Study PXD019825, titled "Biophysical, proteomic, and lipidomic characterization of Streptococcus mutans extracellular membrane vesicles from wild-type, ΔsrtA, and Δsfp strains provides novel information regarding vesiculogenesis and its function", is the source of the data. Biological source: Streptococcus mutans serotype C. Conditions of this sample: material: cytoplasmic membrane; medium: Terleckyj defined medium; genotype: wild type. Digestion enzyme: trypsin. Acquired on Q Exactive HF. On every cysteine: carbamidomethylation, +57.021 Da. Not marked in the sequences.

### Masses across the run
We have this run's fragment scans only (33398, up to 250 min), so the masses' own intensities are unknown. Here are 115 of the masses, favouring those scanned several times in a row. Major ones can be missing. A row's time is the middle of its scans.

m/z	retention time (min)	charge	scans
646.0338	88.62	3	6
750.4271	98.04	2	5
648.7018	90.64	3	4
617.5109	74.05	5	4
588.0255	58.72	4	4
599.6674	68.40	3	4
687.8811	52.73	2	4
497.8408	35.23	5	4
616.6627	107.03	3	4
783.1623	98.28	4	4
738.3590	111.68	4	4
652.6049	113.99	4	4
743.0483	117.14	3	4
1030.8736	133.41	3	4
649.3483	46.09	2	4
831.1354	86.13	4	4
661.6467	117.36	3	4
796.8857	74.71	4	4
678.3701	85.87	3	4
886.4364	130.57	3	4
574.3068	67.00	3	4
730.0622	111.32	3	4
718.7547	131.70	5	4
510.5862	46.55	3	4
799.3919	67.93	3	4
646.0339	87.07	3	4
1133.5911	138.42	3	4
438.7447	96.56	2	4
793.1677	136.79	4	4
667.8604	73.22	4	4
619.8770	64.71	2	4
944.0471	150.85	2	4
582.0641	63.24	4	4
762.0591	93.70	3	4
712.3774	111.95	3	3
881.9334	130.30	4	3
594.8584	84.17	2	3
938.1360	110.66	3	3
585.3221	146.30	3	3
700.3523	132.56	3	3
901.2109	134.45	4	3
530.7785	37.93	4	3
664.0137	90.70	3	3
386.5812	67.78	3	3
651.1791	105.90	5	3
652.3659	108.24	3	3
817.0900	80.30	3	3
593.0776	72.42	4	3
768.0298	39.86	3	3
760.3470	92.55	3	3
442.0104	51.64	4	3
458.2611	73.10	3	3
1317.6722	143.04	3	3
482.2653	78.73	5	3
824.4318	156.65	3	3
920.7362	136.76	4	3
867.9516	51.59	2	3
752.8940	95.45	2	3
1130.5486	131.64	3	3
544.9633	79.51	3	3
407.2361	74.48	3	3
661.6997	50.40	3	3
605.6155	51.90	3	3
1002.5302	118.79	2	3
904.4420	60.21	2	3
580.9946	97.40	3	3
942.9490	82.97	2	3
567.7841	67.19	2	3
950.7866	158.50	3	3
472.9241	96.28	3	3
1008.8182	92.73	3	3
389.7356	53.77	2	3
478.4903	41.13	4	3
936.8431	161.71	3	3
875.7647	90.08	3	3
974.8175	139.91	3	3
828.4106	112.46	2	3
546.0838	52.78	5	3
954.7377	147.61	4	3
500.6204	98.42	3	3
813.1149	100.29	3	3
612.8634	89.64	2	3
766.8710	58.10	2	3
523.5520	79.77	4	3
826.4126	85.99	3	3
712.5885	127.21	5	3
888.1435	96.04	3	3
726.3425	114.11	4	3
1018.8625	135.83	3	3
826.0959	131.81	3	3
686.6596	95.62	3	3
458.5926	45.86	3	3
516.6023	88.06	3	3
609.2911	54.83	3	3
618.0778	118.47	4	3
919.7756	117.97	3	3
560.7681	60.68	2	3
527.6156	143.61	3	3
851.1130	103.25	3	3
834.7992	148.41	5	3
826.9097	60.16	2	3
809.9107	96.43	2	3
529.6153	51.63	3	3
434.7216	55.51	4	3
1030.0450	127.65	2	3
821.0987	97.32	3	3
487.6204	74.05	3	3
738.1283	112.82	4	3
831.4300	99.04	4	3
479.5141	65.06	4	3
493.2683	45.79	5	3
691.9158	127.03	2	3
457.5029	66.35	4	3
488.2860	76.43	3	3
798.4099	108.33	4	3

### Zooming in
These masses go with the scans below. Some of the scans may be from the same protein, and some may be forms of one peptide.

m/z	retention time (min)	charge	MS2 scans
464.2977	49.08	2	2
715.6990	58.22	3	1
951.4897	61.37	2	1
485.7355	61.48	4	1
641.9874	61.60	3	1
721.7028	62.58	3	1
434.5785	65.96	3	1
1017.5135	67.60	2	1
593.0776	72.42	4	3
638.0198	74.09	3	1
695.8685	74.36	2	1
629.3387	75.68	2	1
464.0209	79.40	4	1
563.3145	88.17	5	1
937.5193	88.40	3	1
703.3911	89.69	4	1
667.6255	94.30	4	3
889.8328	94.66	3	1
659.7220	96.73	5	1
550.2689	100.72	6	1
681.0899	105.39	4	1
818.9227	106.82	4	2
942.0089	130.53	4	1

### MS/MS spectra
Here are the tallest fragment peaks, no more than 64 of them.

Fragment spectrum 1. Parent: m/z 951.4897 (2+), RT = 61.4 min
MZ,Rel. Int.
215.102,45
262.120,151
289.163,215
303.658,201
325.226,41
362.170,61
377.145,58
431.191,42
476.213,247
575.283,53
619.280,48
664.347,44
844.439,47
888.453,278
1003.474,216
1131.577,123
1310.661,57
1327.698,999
Peak labels:
- b2, 215.102
- int(FN), 262.120
- y2, 289.163
- int(PVK), 325.226
- b3, 362.170
- int(DFN), 377.145
- b4, 476.213
- b5, 575.283
- y5, 619.280
- y12^2, 664.347
- y15^2, 844.439
- y8, 888.453
- y9, 1003.474
- y10, 1131.577
- y12-NH3, 1310.661
- y12, 1327.698
Top candidate: VDFNVPVKDGVITNDNR
Match probability: 0.99

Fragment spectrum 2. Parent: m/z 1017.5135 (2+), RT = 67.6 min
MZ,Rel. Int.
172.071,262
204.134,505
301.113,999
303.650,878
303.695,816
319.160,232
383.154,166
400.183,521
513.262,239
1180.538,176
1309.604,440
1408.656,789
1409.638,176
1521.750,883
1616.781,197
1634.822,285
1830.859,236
Peak labels:
- b2, 172.071
- y2, 204.134
- b3, 301.113
- y3, 319.160
- b4-NH3, 383.154
- b4, 400.183
- b5, 513.262
- y10, 1180.538
- y11, 1309.604
- y12, 1408.656
- y13, 1521.750
- b14, 1616.781
- y14, 1634.822
- b16, 1830.859
Top candidate: NGEVLLVENTRFEDVDGK
Match probability: 0.99

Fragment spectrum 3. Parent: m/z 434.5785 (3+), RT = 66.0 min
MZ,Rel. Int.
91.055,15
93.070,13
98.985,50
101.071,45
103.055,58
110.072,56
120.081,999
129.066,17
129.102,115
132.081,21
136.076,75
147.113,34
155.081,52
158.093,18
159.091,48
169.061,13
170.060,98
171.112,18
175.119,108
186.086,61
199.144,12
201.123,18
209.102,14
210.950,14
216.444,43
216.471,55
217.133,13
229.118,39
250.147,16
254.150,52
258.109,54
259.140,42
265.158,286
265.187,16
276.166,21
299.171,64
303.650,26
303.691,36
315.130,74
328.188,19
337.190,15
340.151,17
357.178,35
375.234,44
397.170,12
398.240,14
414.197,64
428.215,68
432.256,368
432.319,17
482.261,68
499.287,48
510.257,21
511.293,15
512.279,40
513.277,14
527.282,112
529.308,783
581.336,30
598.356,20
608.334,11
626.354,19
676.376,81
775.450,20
Peak labels:
- imm(Q), 101.071
- imm(F), 120.081
- int(PG), 155.081
- y1-NH3, 158.093
- b2, 171.112
- y1, 175.119
- int(GQ), 186.086
- int(VV), 199.144
- int(VT), 201.123
- int(EV), 229.118
- int(PGV), 254.150
- int(QE), 258.109
- y2-NH3, 259.140
- y5^2, 265.158
- y2, 276.166
- b3, 299.171
- int(GQE), 315.130
- int(EVV), 328.188
- int(QEV), 357.178
- y3, 375.234
- int(GQEV), 414.197
- b4, 428.215
- y4, 432.256
- a5, 499.287
- b5-NH3, 510.257
- y5-H2O, 511.293
- y5-NH3, 512.279
- b5, 527.282
- y5, 529.308
- a6, 598.356
- b6-H2O, 608.334
- b6, 626.354
- y6, 676.376
- y7, 775.450
Top candidate: LGQEVVFPGVTR
Match probability: 0.99

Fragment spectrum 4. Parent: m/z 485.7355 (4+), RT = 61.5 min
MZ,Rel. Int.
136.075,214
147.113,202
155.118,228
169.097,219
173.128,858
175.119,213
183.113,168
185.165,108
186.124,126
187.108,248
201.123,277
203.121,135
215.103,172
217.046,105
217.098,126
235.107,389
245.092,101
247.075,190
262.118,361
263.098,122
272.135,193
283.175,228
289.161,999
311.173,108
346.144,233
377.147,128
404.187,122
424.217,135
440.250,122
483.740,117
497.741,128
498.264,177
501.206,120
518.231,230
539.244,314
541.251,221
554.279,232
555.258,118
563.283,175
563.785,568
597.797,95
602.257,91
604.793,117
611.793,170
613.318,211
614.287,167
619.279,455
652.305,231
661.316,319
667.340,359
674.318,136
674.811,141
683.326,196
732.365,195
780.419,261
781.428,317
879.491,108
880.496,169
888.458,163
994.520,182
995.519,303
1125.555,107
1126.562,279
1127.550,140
Compared with scan 1, this peptide measures about 37.95 Da heavier. The peaks in common include scan 1's b2, y2, y5 and y8. Moved by the same mass, divided by the ion's charge: that scan's y12^2 to 683.326.
Peak labels:
- y1, 175.119
- a2, 187.108
- b2, 215.103
- y2-NH3, 272.135
- y2, 289.161
- int(NVP), 311.173
- int(DFN), 377.147
- y3, 404.187
- y4-NH3, 501.206
- y4, 518.231
- b10^2, 555.258
- y5-NH3, 602.257
- b11^2, 604.793
- y16^3, 614.287
- y5, 619.279
- y12-H2O^2, 674.318
- y12-NH3^2, 674.811
- y12^2, 683.326
- y6, 732.365
- y8, 888.458
Top candidate: VDFNVPVKDGVITNDNR + a calcium ion in place of two protons (+37.947 Da) (site open)
Match probability: 0.90

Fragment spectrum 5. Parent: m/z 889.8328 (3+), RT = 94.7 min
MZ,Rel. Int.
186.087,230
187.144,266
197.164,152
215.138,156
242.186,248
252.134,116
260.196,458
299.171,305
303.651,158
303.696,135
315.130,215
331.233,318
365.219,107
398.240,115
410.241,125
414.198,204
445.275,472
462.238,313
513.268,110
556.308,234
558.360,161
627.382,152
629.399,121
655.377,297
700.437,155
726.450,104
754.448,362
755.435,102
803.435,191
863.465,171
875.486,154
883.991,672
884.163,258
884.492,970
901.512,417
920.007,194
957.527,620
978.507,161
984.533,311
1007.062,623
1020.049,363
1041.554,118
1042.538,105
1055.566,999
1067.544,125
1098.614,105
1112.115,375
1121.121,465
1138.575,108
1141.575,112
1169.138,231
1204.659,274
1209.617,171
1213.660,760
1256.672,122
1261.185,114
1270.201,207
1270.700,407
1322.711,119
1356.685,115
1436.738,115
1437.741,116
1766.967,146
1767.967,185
Peak labels:
- int(GQ), 186.087
- b2, 242.186
- y2, 260.196
- int(LGQ), 299.171
- int(GQE), 315.130
- y3, 331.233
- b4-NH3, 410.241
- int(GQEV), 414.198
- y4, 445.275
- b5, 556.308
- y5, 558.360
- a6, 627.382
- y6, 629.399
- b6, 655.377
- y7, 700.437
- a7, 726.450
- b7, 754.448
- b16^2, 863.465
- y17-NH3^2, 875.486
- y17^2, 883.991
- parent-NH3^3, 884.163
- b8-NH3, 884.492
- b8, 901.512
- b17^2, 920.007
- y18^2, 957.527
- b18^2, 984.533
- y19^2, 1007.062
- b19^2, 1020.049
- b20^2, 1055.566
- b21^2, 1112.115
- y21^2, 1121.121
- b22^2, 1169.138
- b23^2, 1204.659
- y23^2, 1213.660
- y12, 1256.672
- b24^2, 1261.185
- y24^2, 1270.201
- y24^2 M+1, 1270.700
- y17, 1766.967
- y17 M+1, 1767.967
Top candidate: KLGQEVVFPGVTRGEQLEAAINALK
Match probability: 0.99

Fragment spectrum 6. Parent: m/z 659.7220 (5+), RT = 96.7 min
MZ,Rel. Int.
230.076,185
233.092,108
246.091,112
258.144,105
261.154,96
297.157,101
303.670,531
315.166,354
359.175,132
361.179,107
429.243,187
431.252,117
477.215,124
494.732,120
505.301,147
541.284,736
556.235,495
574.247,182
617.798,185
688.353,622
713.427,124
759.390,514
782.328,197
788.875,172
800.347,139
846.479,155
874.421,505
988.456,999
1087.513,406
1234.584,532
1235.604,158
Peak labels:
- int(ND), 230.076
- int(SLG), 258.144
- b9-NH3^2, 477.215
- y9^2, 494.732
- y5, 541.284
- b5-H2O, 556.235
- b5, 574.247
- y11^2, 617.798
- y6, 688.353
- y7, 759.390
- b7-H2O, 782.328
- y15^2, 788.875
- b7, 800.347
- y8, 874.421
- y9, 988.456
- y10, 1087.513
- y11, 1234.584
Top candidate: ESKNDPELGKYWASLGDGIFVNDAFGTAHR
Match probability: 0.90

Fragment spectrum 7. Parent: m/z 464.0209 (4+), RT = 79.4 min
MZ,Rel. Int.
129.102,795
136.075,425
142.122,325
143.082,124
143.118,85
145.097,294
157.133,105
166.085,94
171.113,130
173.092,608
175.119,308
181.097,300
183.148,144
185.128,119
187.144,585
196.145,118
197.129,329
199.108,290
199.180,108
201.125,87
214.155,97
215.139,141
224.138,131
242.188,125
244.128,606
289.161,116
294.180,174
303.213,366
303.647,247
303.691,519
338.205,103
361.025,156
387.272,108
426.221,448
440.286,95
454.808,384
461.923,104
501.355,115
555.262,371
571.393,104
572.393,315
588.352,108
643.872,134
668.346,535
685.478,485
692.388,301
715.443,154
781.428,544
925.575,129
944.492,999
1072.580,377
Peak labels:
- imm(Y), 136.075
- int(AA), 143.082
- int(TA-CO), 145.097
- int(AL-CO), 157.133
- int(PT-CO), 171.113
- int(TA), 173.092
- y1, 175.119
- int(PT-H2O), 181.097
- int(AL), 185.128
- a2, 187.144
- b2-H2O, 197.129
- int(PT), 199.108
- b2, 215.139
- int(IK), 242.188
- int(TAA), 244.128
- y3, 289.161
- y4, 426.221
- int(PTIK), 440.286
- y12^3, 461.923
- y5, 555.262
- y6, 668.346
- y12^2, 692.388
- y7, 781.428
- y8, 944.492
- y9, 1072.580
Top candidate: ITAALPTIKYIIEHGGR
Match probability: 0.99

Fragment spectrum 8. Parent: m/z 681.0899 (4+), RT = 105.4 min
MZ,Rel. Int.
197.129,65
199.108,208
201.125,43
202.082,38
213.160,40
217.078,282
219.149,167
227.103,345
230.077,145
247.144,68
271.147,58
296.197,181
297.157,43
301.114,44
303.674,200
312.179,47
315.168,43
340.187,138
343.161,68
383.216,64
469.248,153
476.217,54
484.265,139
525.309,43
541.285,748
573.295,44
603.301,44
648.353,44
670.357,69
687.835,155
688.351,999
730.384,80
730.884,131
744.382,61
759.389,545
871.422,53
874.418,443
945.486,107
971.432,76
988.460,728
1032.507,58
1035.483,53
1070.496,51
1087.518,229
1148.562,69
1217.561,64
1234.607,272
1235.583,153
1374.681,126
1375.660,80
Compared with scan 6, the neutral mass is about 573.24 Da lighter. Recurring here: that scan's y5, y6, y7, y8, y9, y10 and y11. Shifted by that mass: that scan's b7 to 227.103 (b2 here).
Peak labels:
- a2, 199.108
- int(SL), 201.125
- int(ND-CO), 202.082
- int(FV-CO), 219.149
- b2, 227.103
- int(ND), 230.077
- int(FV), 247.144
- y5^2, 271.147
- int(NDA), 301.114
- y2, 312.179
- b3, 340.187
- int(LGDG), 343.161
- y3, 383.216
- int(FVND), 476.217
- y4, 484.265
- b5, 525.309
- y5, 541.285
- b6-H2O, 670.357
- b13^2, 687.835
- y6, 688.351
- b14^2, 744.382
- y7, 759.389
- y8, 874.418
- b8, 945.486
- y9-NH3, 971.432
- y9, 988.460
- b9, 1032.507
- y10-NH3, 1070.496
- y10, 1087.518
- y11-NH3, 1217.561
- y11, 1234.607
- b13, 1374.681
Top candidate: PELGKYWASLGDGIFVNDAFGTAHR
Match probability: 0.99

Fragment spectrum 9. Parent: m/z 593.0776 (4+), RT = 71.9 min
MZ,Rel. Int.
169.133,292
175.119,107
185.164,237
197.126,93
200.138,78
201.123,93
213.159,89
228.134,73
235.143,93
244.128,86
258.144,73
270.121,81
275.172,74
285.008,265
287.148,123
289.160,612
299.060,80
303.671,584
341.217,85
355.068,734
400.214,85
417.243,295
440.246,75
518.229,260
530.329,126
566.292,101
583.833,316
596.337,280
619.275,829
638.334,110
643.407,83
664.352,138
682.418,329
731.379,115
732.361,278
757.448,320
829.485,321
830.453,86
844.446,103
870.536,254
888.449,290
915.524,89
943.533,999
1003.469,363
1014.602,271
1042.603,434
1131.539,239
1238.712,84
Against scan 1, this peptide measures about 467.32 Da heavier. Shared peaks include that scan's y2, y5, y8, y9, y12^2 and y15^2. Shifted by that mass: scan 1's b2 to 682.418 (b6 here), b3 to 829.485 (b7 here), b4 to 943.533 (b8 here), b5 to 1042.603 (b9 here).
Peak labels:
- int(VP-CO), 169.133
- y1, 175.119
- a2, 185.164
- int(VP), 197.126
- b2, 213.159
- int(KD), 244.128
- y2, 289.160
- int(VKDG), 400.214
- int(PVKD), 440.246
- y4, 518.229
- y10^2, 566.292
- int(PVKDGV), 596.337
- y5, 619.275
- y12^2, 664.352
- b6, 682.418
- y6, 732.361
- b7, 829.485
- y15^2, 844.446
- y8, 888.449
- b8, 943.533
- y9, 1003.469
- a9, 1014.602
- b9, 1042.603
- b11, 1238.712
Top candidate: VLVRVDFNVPVKDGVITNDNR
Match probability: 0.99

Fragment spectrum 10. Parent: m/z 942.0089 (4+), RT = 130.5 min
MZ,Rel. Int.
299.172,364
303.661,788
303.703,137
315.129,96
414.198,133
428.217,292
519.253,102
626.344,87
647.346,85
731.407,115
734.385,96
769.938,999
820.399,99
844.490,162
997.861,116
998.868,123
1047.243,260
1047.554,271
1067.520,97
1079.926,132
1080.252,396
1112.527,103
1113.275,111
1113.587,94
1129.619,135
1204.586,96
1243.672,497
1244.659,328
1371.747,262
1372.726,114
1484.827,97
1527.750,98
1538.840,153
Peak labels:
- b3, 299.172
- int(GQE), 315.129
- int(GQEV), 414.198
- b4, 428.217
- y4, 519.253
- b6, 626.344
- y6, 731.407
- y14-H2O^2, 769.938
- y7, 844.490
- y29^3, 1047.243
- y30^3, 1080.252
- y31^3, 1113.275
- y10, 1129.619
- y11, 1244.659
- y12, 1372.726
- y14-H2O, 1538.840
Top candidate: LGQEVVFPGVTRGEQLEAAINALKN(+0.98)GEVLLVENTR
Match probability: 0.30
Runners-up: LGQEVVFPGVTRGEQLEAAIN(+0.98)ALKNGEVLLVENTR (prob. 0.25); LGQEVVFPGVTRGEQLEAAINALKNGEVLLVENTR as its M+1 isotope (prob. 0.15); LGQEVVFPGVTRGEQ(+0.98)LEAAINALKNGEVLLVENTR (prob. 0.15)

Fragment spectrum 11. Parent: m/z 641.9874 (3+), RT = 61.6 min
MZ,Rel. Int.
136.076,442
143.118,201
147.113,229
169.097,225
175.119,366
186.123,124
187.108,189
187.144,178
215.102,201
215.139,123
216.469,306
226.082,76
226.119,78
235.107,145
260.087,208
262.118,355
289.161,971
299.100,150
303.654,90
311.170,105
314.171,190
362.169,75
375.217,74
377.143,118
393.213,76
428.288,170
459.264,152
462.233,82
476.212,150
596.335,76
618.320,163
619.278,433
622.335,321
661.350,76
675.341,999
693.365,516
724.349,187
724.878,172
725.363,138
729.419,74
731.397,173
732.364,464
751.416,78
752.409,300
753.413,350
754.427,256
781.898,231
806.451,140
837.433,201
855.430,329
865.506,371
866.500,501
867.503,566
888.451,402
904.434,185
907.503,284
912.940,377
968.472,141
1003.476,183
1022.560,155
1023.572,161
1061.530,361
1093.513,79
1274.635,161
Compared with scan 1, this peptide measures about 21.98 Da heavier. The peaks in common include scan 1's b2, b3, b4, y2, y5 and y8. Moved by the same mass, divided by the ion's charge: scan 1's y12^2 to 675.341, y15^2 to 855.430.
Peak labels:
- y1, 175.119
- a2, 187.108
- b2, 215.102
- y2, 289.161
- int(NVP), 311.170
- b3, 362.169
- int(DFN), 377.143
- int(PVKD(+21.98)), 462.233
- b4, 476.212
- int(PVKD(+21.98)GV), 618.320
- y5, 619.278
- y12^2, 675.341
- y13^2, 724.878
- y6, 732.364
- y14^2, 781.898
- y15^2, 855.430
- y8, 888.451
- y16-NH3^2, 904.434
- y16^2, 912.940
Top candidate: VDFNVPVKDGVITNDNR with a sodium ion in place of a proton (+21.982 Da); the site is not settled
Match probability: 0.90

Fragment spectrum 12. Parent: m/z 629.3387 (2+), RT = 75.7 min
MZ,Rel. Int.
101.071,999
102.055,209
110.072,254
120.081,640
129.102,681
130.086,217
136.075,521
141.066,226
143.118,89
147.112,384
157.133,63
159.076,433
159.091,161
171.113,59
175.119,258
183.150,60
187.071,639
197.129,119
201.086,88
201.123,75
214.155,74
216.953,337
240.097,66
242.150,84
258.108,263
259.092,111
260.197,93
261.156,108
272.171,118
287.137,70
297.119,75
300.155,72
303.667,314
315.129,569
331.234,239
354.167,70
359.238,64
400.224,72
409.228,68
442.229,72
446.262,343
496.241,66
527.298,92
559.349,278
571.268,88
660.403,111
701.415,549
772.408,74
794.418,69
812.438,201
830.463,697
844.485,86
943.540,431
Peak labels:
- imm(Q), 101.071
- imm(E), 102.055
- y1-H2O, 129.102
- y1-NH3, 130.086
- y1, 147.112
- a2, 159.076
- b2, 187.071
- int(EA), 201.086
- int(QL-CO), 214.155
- int(EQ-H2O), 240.097
- int(QL), 242.150
- int(EQ), 258.108
- y2, 260.197
- a3, 287.137
- b3-H2O, 297.119
- int(AIN(+0.98)), 300.155
- b3, 315.129
- y3, 331.234
- int(QLEA), 442.229
- y4, 446.262
- y10-H2O^2, 527.298
- y5, 559.349
- y7, 701.415
- b8-H2O, 794.418
- y8-H2O, 812.438
- y8, 830.463
- y9, 943.540
Top candidate: GEQLEAAIN(+0.98)ALK
Match probability: 0.99

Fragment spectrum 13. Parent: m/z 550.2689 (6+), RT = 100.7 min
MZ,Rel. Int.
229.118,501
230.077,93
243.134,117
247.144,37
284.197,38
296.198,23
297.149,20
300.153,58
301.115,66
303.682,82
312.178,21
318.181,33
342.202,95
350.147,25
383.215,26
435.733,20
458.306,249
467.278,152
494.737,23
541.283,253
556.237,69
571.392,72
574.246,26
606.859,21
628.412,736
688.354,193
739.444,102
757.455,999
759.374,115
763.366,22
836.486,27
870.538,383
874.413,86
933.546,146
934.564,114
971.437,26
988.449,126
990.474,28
Peak labels:
- y2, 312.178
- y3, 383.215
- y9^2, 494.737
- y5, 541.283
- b5-H2O, 556.237
- b5, 574.246
- y6, 688.354
- y8, 874.413
- y9-NH3, 971.437
- y9, 988.449
Top candidate: ESKNDPELGKYWASLGDGIFVNDAFGTAHR as its M+2 isotope
Match probability: 0.60

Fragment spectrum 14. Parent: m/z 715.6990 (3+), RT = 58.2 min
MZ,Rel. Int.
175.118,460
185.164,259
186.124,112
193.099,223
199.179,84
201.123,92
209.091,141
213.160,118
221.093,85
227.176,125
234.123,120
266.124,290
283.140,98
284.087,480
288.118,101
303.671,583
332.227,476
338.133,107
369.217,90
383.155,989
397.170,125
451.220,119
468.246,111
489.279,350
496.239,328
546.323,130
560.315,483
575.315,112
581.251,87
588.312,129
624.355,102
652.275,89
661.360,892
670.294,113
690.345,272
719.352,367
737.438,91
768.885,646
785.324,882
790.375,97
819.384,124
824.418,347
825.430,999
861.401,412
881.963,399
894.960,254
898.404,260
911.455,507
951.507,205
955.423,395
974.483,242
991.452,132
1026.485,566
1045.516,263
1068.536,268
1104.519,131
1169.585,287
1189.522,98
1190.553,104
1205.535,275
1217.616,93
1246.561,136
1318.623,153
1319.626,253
Peak labels:
- b3, 284.087
- y3, 332.227
- b4, 383.155
- a5, 468.246
- b5, 496.239
- y5, 546.323
- y12^2, 719.352
- y13^2, 768.885
- y14^2, 825.430
- y15^2, 881.963
Top candidate: N(-17.03)GEVLLVENTRFEDVDGKK
Match probability: 0.40

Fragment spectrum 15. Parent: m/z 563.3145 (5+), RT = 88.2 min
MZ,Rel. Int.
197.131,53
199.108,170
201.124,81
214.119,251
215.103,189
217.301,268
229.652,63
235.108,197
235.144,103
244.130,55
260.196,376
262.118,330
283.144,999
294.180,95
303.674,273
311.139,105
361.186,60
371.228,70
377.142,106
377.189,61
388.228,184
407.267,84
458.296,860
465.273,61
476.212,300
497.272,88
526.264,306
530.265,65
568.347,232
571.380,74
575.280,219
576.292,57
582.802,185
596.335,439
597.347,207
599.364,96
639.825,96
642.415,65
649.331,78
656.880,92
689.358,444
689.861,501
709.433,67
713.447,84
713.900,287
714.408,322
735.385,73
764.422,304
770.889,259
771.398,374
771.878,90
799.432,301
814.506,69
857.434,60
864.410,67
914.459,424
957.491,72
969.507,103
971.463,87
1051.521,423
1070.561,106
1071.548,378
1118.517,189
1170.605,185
Peak labels:
- b2, 215.103
- y4^2, 229.652
- int(TAA), 244.130
- y2, 260.196
- int(FNV), 361.186
- int(GVIT), 371.228
- int(DFN), 377.142
- y4, 458.296
- b4, 476.212
- int(PVKDG), 497.272
- y5, 571.380
- b5, 575.280
- int(PVKDGV), 596.335
- y11^2, 599.364
- y6, 642.415
- y12^2, 656.880
- y7, 713.447
- y13^2, 713.900
- y13^2 M+1, 714.408
- y14^2, 764.422
- b7, 771.398
- y8, 814.506
- b10, 1071.548
- b11, 1170.605
Top candidate: VDFNVPVKDGVITNDNRITAALPTIK as its M+2 isotope
Match probability: 0.99

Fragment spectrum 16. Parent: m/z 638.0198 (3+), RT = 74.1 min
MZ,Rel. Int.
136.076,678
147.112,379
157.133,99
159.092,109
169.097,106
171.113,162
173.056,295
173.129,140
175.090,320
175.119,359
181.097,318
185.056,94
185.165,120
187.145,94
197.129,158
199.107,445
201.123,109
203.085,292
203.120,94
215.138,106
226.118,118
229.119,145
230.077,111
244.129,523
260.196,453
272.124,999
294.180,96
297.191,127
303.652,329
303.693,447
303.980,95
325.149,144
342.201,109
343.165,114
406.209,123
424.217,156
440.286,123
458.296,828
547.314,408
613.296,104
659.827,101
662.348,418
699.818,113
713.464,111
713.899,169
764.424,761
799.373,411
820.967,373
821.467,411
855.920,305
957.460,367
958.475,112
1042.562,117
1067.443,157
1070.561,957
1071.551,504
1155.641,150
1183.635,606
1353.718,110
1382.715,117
Peak labels:
- y1, 147.112
- b2, 173.056
- a3, 244.129
- y2, 260.196
- b3, 272.124
- y4-H2O, 440.286
- y4, 458.296
- y7, 713.464
- y13^2, 713.899
- y14^2, 764.424
- y15^2, 820.967
- y15^2 M+1, 821.467
Top candidate: DGVITNDNRITAALPTIK
Match probability: 0.90

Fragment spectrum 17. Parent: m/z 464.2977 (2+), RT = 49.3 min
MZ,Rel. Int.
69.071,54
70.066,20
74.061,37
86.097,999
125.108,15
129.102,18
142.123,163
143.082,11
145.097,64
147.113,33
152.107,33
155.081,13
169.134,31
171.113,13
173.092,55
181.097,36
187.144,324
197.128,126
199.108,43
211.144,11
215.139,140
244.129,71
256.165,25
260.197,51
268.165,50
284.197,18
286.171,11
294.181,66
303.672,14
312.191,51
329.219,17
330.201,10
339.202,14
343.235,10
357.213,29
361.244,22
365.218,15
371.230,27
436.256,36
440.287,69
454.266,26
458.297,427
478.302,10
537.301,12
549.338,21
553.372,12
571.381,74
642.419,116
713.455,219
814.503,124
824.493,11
Relative to scan 16, this peptide measures about 984.46 Da lighter. Shared peaks include that scan's y1, y2, y4 and y7.
Peak labels:
- imm(P), 70.066
- imm(T), 74.061
- imm(L/I), 86.097
- y1-H2O, 129.102
- int(AA), 143.082
- int(TA-CO), 145.097
- y1, 147.113
- int(TA-H2O), 155.081
- int(PT-CO), 171.113
- int(TA), 173.092
- int(PT-H2O), 181.097
- a2, 187.144
- b2-H2O, 197.128
- int(PT), 199.108
- int(LP), 211.144
- b2, 215.139
- int(TAA), 244.129
- int(AAL), 256.165
- y2, 260.197
- b3-H2O, 268.165
- int(LPT-H2O), 294.181
- int(LPT), 312.191
- a4, 329.219
- b4-H2O, 339.202
- y3-H2O, 343.235
- b4, 357.213
- y3, 361.244
- y4-H2O, 440.287
- y4, 458.297
- b6-H2O, 549.338
- y5-H2O, 553.372
- y5, 571.381
- y6, 642.419
- y7, 713.455
- y8, 814.503
Top candidate: ITAALPTIK
Match probability: 0.99

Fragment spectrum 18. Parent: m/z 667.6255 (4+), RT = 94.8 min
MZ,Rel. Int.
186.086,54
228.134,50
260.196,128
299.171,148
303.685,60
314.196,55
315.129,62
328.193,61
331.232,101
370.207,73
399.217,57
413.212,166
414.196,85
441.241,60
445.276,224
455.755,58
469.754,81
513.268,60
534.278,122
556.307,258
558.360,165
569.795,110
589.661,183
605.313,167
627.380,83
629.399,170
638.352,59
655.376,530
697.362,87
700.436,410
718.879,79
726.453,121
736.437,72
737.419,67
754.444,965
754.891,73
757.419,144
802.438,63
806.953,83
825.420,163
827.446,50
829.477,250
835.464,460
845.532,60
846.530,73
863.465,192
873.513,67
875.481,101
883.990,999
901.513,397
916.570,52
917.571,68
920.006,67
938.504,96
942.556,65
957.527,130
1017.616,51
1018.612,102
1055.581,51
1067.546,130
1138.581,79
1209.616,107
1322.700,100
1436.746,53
Same neutral mass as scan 5, at another charge and at about the same time. The peaks in common include scan 5's y2, y3, y4, y5, y6, y7, y17^2 and y18^2.
Peak labels:
- int(GQ), 186.086
- int(IN), 228.134
- y2, 260.196
- int(LGQ), 299.171
- int(GQE), 315.129
- b6^2, 328.193
- y3, 331.232
- int(AAIN), 370.207
- int(GQEV), 414.196
- y4, 445.276
- b5, 556.307
- y5, 558.360
- y17^3, 589.661
- a6, 627.380
- y6, 629.399
- b6-NH3, 638.352
- b6, 655.376
- y7, 700.436
- a7, 726.453
- b7-H2O, 736.437
- b7-NH3, 737.419
- b7, 754.444
- y14^2, 757.419
- y15^2, 806.953
- y8, 829.477
- y16^2, 835.464
- b16^2, 863.465
- a8, 873.513
- y17-NH3^2, 875.481
- y17^2, 883.990
- b8, 901.513
- b17^2, 920.006
- y9, 942.556
- y18^2, 957.527
- b10, 1055.581
Top candidate: KLGQEVVFPGVTRGEQLEAAINALK
Match probability: 0.99

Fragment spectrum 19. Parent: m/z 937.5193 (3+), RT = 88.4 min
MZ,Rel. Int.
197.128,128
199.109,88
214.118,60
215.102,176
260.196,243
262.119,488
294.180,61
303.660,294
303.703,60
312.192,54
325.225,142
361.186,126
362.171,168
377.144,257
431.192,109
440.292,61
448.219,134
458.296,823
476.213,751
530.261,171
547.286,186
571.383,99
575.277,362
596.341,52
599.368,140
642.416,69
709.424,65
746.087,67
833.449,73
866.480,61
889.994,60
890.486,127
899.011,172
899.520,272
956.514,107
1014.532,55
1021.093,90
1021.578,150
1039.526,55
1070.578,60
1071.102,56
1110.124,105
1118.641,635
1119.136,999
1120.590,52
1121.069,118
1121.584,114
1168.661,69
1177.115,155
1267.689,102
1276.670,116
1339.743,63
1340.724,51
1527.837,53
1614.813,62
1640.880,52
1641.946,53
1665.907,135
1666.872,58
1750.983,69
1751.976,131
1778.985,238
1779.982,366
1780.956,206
Relative to scan 1, this peptide measures about 908.57 Da heavier. Shared peaks include scan 1's b2, b3, b4 and b5. Moved by the same mass, divided by the ion's charge: scan 1's y5 to 1527.837 (y14 here), y12^2 to 1118.641 (y21^2 here).
Peak labels:
- int(VP), 197.128
- int(PT), 199.109
- int(NV), 214.118
- b2, 215.102
- y2, 260.196
- int(FN), 262.119
- int(LPT-H2O), 294.180
- int(LPT), 312.192
- int(PVK), 325.225
- int(FNV), 361.186
- b3, 362.171
- int(DFN), 377.144
- y4-H2O, 440.292
- a4, 448.219
- y4, 458.296
- b4, 476.213
- a5, 547.286
- y5, 571.383
- b5, 575.277
- int(PVKDGV), 596.341
- y11^2, 599.368
- y6, 642.416
- y17-H2O^2, 889.994
- y17-NH3^2, 890.486
- y17^2, 899.011
- y17^2 M+1, 899.520
- y18^2, 956.514
- b9, 1014.532
- y21-NH3^2, 1110.124
- y21^2, 1118.641
- y21^2 M+1, 1119.136
- b21^2, 1120.590
- b22^2, 1177.115
- b24-NH3^2, 1267.689
- y14, 1527.837
- y17-H2O, 1778.985
- y17-NH3, 1779.982
Top candidate: VDFNVPVKDGVITNDNRITAALPTIK
Match probability: 0.90

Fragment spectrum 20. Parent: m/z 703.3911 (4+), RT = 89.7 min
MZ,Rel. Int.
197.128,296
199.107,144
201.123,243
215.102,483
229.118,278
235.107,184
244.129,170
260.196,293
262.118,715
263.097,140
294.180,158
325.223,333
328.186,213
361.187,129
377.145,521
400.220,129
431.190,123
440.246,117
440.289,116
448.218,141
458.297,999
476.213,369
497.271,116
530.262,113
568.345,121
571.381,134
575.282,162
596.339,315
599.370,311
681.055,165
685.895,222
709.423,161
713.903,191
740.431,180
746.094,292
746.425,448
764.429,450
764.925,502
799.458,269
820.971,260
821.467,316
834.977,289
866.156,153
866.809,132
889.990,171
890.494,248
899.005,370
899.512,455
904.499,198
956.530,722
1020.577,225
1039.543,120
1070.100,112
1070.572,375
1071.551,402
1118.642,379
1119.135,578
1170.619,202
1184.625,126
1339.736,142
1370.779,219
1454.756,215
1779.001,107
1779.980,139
The same neutral mass as scan 19, in a different charge state. Shared peaks include that scan's b5, y2, y4, y5, y11^2, y17^2, y18^2 and y21^2.
Peak labels:
- int(VP), 197.128
- int(PT), 199.107
- b2, 215.102
- int(KD), 244.129
- y2, 260.196
- int(FN), 262.118
- int(PVK), 325.223
- int(FNV), 361.187
- int(DFN), 377.145
- int(VKDG), 400.220
- y4-H2O, 440.289
- a4, 448.218
- y4, 458.297
- b4, 476.213
- int(PVKDG), 497.271
- y5, 571.381
- b5, 575.282
- int(PVKDGV), 596.339
- y11^2, 599.370
- y13^2, 713.903
- y21^3, 746.094
- y21^3 M+1, 746.425
- y14^2, 764.429
- y14^2 M+1, 764.925
- y15^2, 820.971
- y15^2 M+1, 821.467
- y24^3, 866.156
- y17-NH3^2, 890.494
- y17^2, 899.005
- y17^2 M+1, 899.512
- y25^3, 904.499
- y18^2, 956.530
- y19^2, 1020.577
- y20^2, 1070.100
- b10, 1071.551
- y21^2, 1118.642
- y21^2 M+1, 1119.135
- b11, 1170.619
- y17-H2O, 1779.001
- y17-NH3, 1779.980
Top candidate: VDFNVPVKDGVITNDNRITAALPTIK
Match probability: 0.99

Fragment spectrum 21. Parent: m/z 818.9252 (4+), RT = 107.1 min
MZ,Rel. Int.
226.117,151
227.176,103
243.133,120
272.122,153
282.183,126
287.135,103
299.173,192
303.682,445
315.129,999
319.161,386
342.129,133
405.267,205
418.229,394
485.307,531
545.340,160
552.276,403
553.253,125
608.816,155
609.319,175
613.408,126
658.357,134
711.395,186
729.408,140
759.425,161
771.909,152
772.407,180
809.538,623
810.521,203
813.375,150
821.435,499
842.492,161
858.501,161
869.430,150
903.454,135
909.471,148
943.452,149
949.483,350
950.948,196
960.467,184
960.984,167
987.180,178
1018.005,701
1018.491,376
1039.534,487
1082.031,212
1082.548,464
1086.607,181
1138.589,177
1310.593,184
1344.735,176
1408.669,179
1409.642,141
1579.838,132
Peak labels:
- int(EAA), 272.122
- a3, 287.135
- int(AIN), 299.173
- b3, 315.129
- y3, 319.161
- y4, 418.229
- y28^4, 772.407
- y17^2, 960.984
- y18^2, 1018.005
- y19^2, 1082.031
- y20^2, 1138.589
- y11, 1310.593
- y12, 1409.642
Top candidate: GEQLEAAINALKNGEVLLVEN(+0.98)TRFEDVDGK
Match probability: 0.50
Runners-up: GEQLEAAINALKN(+0.98)GEVLLVENTRFEDVDGK (prob. 0.25)
Too few site-determining ions to place the modification firmly.

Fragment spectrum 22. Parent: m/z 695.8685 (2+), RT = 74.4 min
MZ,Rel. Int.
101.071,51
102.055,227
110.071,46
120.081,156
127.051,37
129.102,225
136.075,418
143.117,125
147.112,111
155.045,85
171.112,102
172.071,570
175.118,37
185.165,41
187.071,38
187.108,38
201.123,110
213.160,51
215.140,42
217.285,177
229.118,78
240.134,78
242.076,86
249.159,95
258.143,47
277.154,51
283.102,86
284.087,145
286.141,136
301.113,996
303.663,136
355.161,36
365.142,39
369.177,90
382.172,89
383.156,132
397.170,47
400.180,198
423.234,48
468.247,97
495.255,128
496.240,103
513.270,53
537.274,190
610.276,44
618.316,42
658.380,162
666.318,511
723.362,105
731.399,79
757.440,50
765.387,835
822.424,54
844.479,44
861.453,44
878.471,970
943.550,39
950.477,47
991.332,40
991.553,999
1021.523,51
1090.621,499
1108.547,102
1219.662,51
Compared with scan 2, the neutral mass is about 643.29 Da lighter. Shared peaks include scan 2's b2, b3, b4 and b5. Shifted by that mass: that scan's y11 to 666.318 (y5 here), y13 to 878.471 (y7 here), y14 to 991.553 (y8 here).
Peak labels:
- imm(E), 102.055
- imm(F), 120.081
- b2-NH3, 155.045
- b2, 172.071
- int(VL-CO), 185.165
- int(GE), 187.071
- int(EV-CO), 201.123
- int(VL), 213.160
- int(EV), 229.118
- b3-H2O, 283.102
- b3-NH3, 284.087
- int(GEV), 286.141
- b3, 301.113
- b4-H2O, 382.172
- b4-NH3, 383.156
- b4, 400.180
- y3, 423.234
- b5-H2O, 495.255
- b5-NH3, 496.240
- b5, 513.270
- y4, 537.274
- y5, 666.318
- y6, 765.387
- y7, 878.471
- y8, 991.553
- y9, 1090.621
- y10, 1219.662
Top candidate: NGEVLLVENTRF
Match probability: 0.99

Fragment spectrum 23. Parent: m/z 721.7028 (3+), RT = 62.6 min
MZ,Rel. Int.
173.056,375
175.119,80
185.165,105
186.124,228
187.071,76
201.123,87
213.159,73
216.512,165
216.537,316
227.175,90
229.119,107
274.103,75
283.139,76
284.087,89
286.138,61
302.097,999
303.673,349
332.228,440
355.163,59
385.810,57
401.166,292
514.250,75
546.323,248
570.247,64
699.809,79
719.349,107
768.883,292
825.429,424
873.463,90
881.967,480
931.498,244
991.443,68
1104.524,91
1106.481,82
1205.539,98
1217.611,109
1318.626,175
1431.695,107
Peak labels:
- b2, 173.056
- int(VL-CO), 185.165
- int(GK), 186.124
- int(GE), 187.071
- int(EV-CO), 201.123
- int(VL), 213.159
- int(LL), 227.175
- int(EV), 229.119
- a3, 274.103
- b3-H2O, 284.087
- int(GEV), 286.138
- b3, 302.097
- y3, 332.228
- b4, 401.166
- b5, 514.250
- y5, 546.323
- y12^2, 719.349
- y13^2, 768.883
- y14^2, 825.429
- y15^2, 881.967
- y16^2, 931.498
Top candidate: N(+0.98)GEVLLVENTRFEDVDGKK
Match probability: 0.90

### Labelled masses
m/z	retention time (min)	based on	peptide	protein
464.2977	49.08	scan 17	ITAALPTIK	pgk
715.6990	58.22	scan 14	N(-17.03)GEVLLVENTRFEDVDGKK (only a guess)	pgk, if the peptide is right
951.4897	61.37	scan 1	VDFNVPVKDGVITNDNR	pgk
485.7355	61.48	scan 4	VDFNVPVKDGVITNDNR with a calcium ion in place of two protons (+37.947 Da); the site is not settled	pgk
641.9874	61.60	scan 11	VDFNVPVKDGVITNDNR and a sodium ion in place of a proton (+21.982 Da), position not fixed by the fragments	pgk
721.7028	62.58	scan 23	N(+0.98)GEVLLVENTRFEDVDGKK	pgk
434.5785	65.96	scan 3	LGQEVVFPGVTR	a variant or close relative of pgk
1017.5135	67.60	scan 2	NGEVLLVENTRFEDVDGK	pgk
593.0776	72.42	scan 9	VLVRVDFNVPVKDGVITNDNR	pgk
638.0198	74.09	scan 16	DGVITNDNRITAALPTIK	pgk
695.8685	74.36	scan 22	NGEVLLVENTRF	pgk
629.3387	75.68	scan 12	GEQLEAAIN(+0.98)ALK	pgk
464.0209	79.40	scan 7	ITAALPTIKYIIEHGGR	pgk
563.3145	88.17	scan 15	VDFNVPVKDGVITNDNRITAALPTIK as its M+2 isotope	pgk
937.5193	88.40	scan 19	VDFNVPVKDGVITNDNRITAALPTIK	pgk
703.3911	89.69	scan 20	VDFNVPVKDGVITNDNRITAALPTIK	pgk
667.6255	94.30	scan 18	KLGQEVVFPGVTRGEQLEAAINALK	a variant or close relative of pgk
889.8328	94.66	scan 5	KLGQEVVFPGVTRGEQLEAAINALK	a variant or close relative of pgk
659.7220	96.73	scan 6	ESKNDPELGKYWASLGDGIFVNDAFGTAHR	pgk
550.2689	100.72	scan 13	ESKNDPELGKYWASLGDGIFVNDAFGTAHR as its M+2 isotope (uncertain)	pgk, if the peptide is right
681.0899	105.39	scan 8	PELGKYWASLGDGIFVNDAFGTAHR	pgk
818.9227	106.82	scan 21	GEQLEAAINALKNGEVLLVEN(+0.98)TRFEDVDGK (uncertain)	pgk, if the peptide is right
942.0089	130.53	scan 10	LGQEVVFPGVTRGEQLEAAINALKN(+0.98)GEVLLVENTR (modification uncertain)	a variant or close relative of pgk

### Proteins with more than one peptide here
- Scans 1, 2, 3, 4, 5, 6, 7, 8, 9, 10, 11, 12, 15, 16, 17, 18, 19, 20, 22 and 23: 15 peptides of Phosphoglycerate kinase (pgk, Q8DVV2) or of its close relatives. Scans 13, 14 and 21 may belong here too.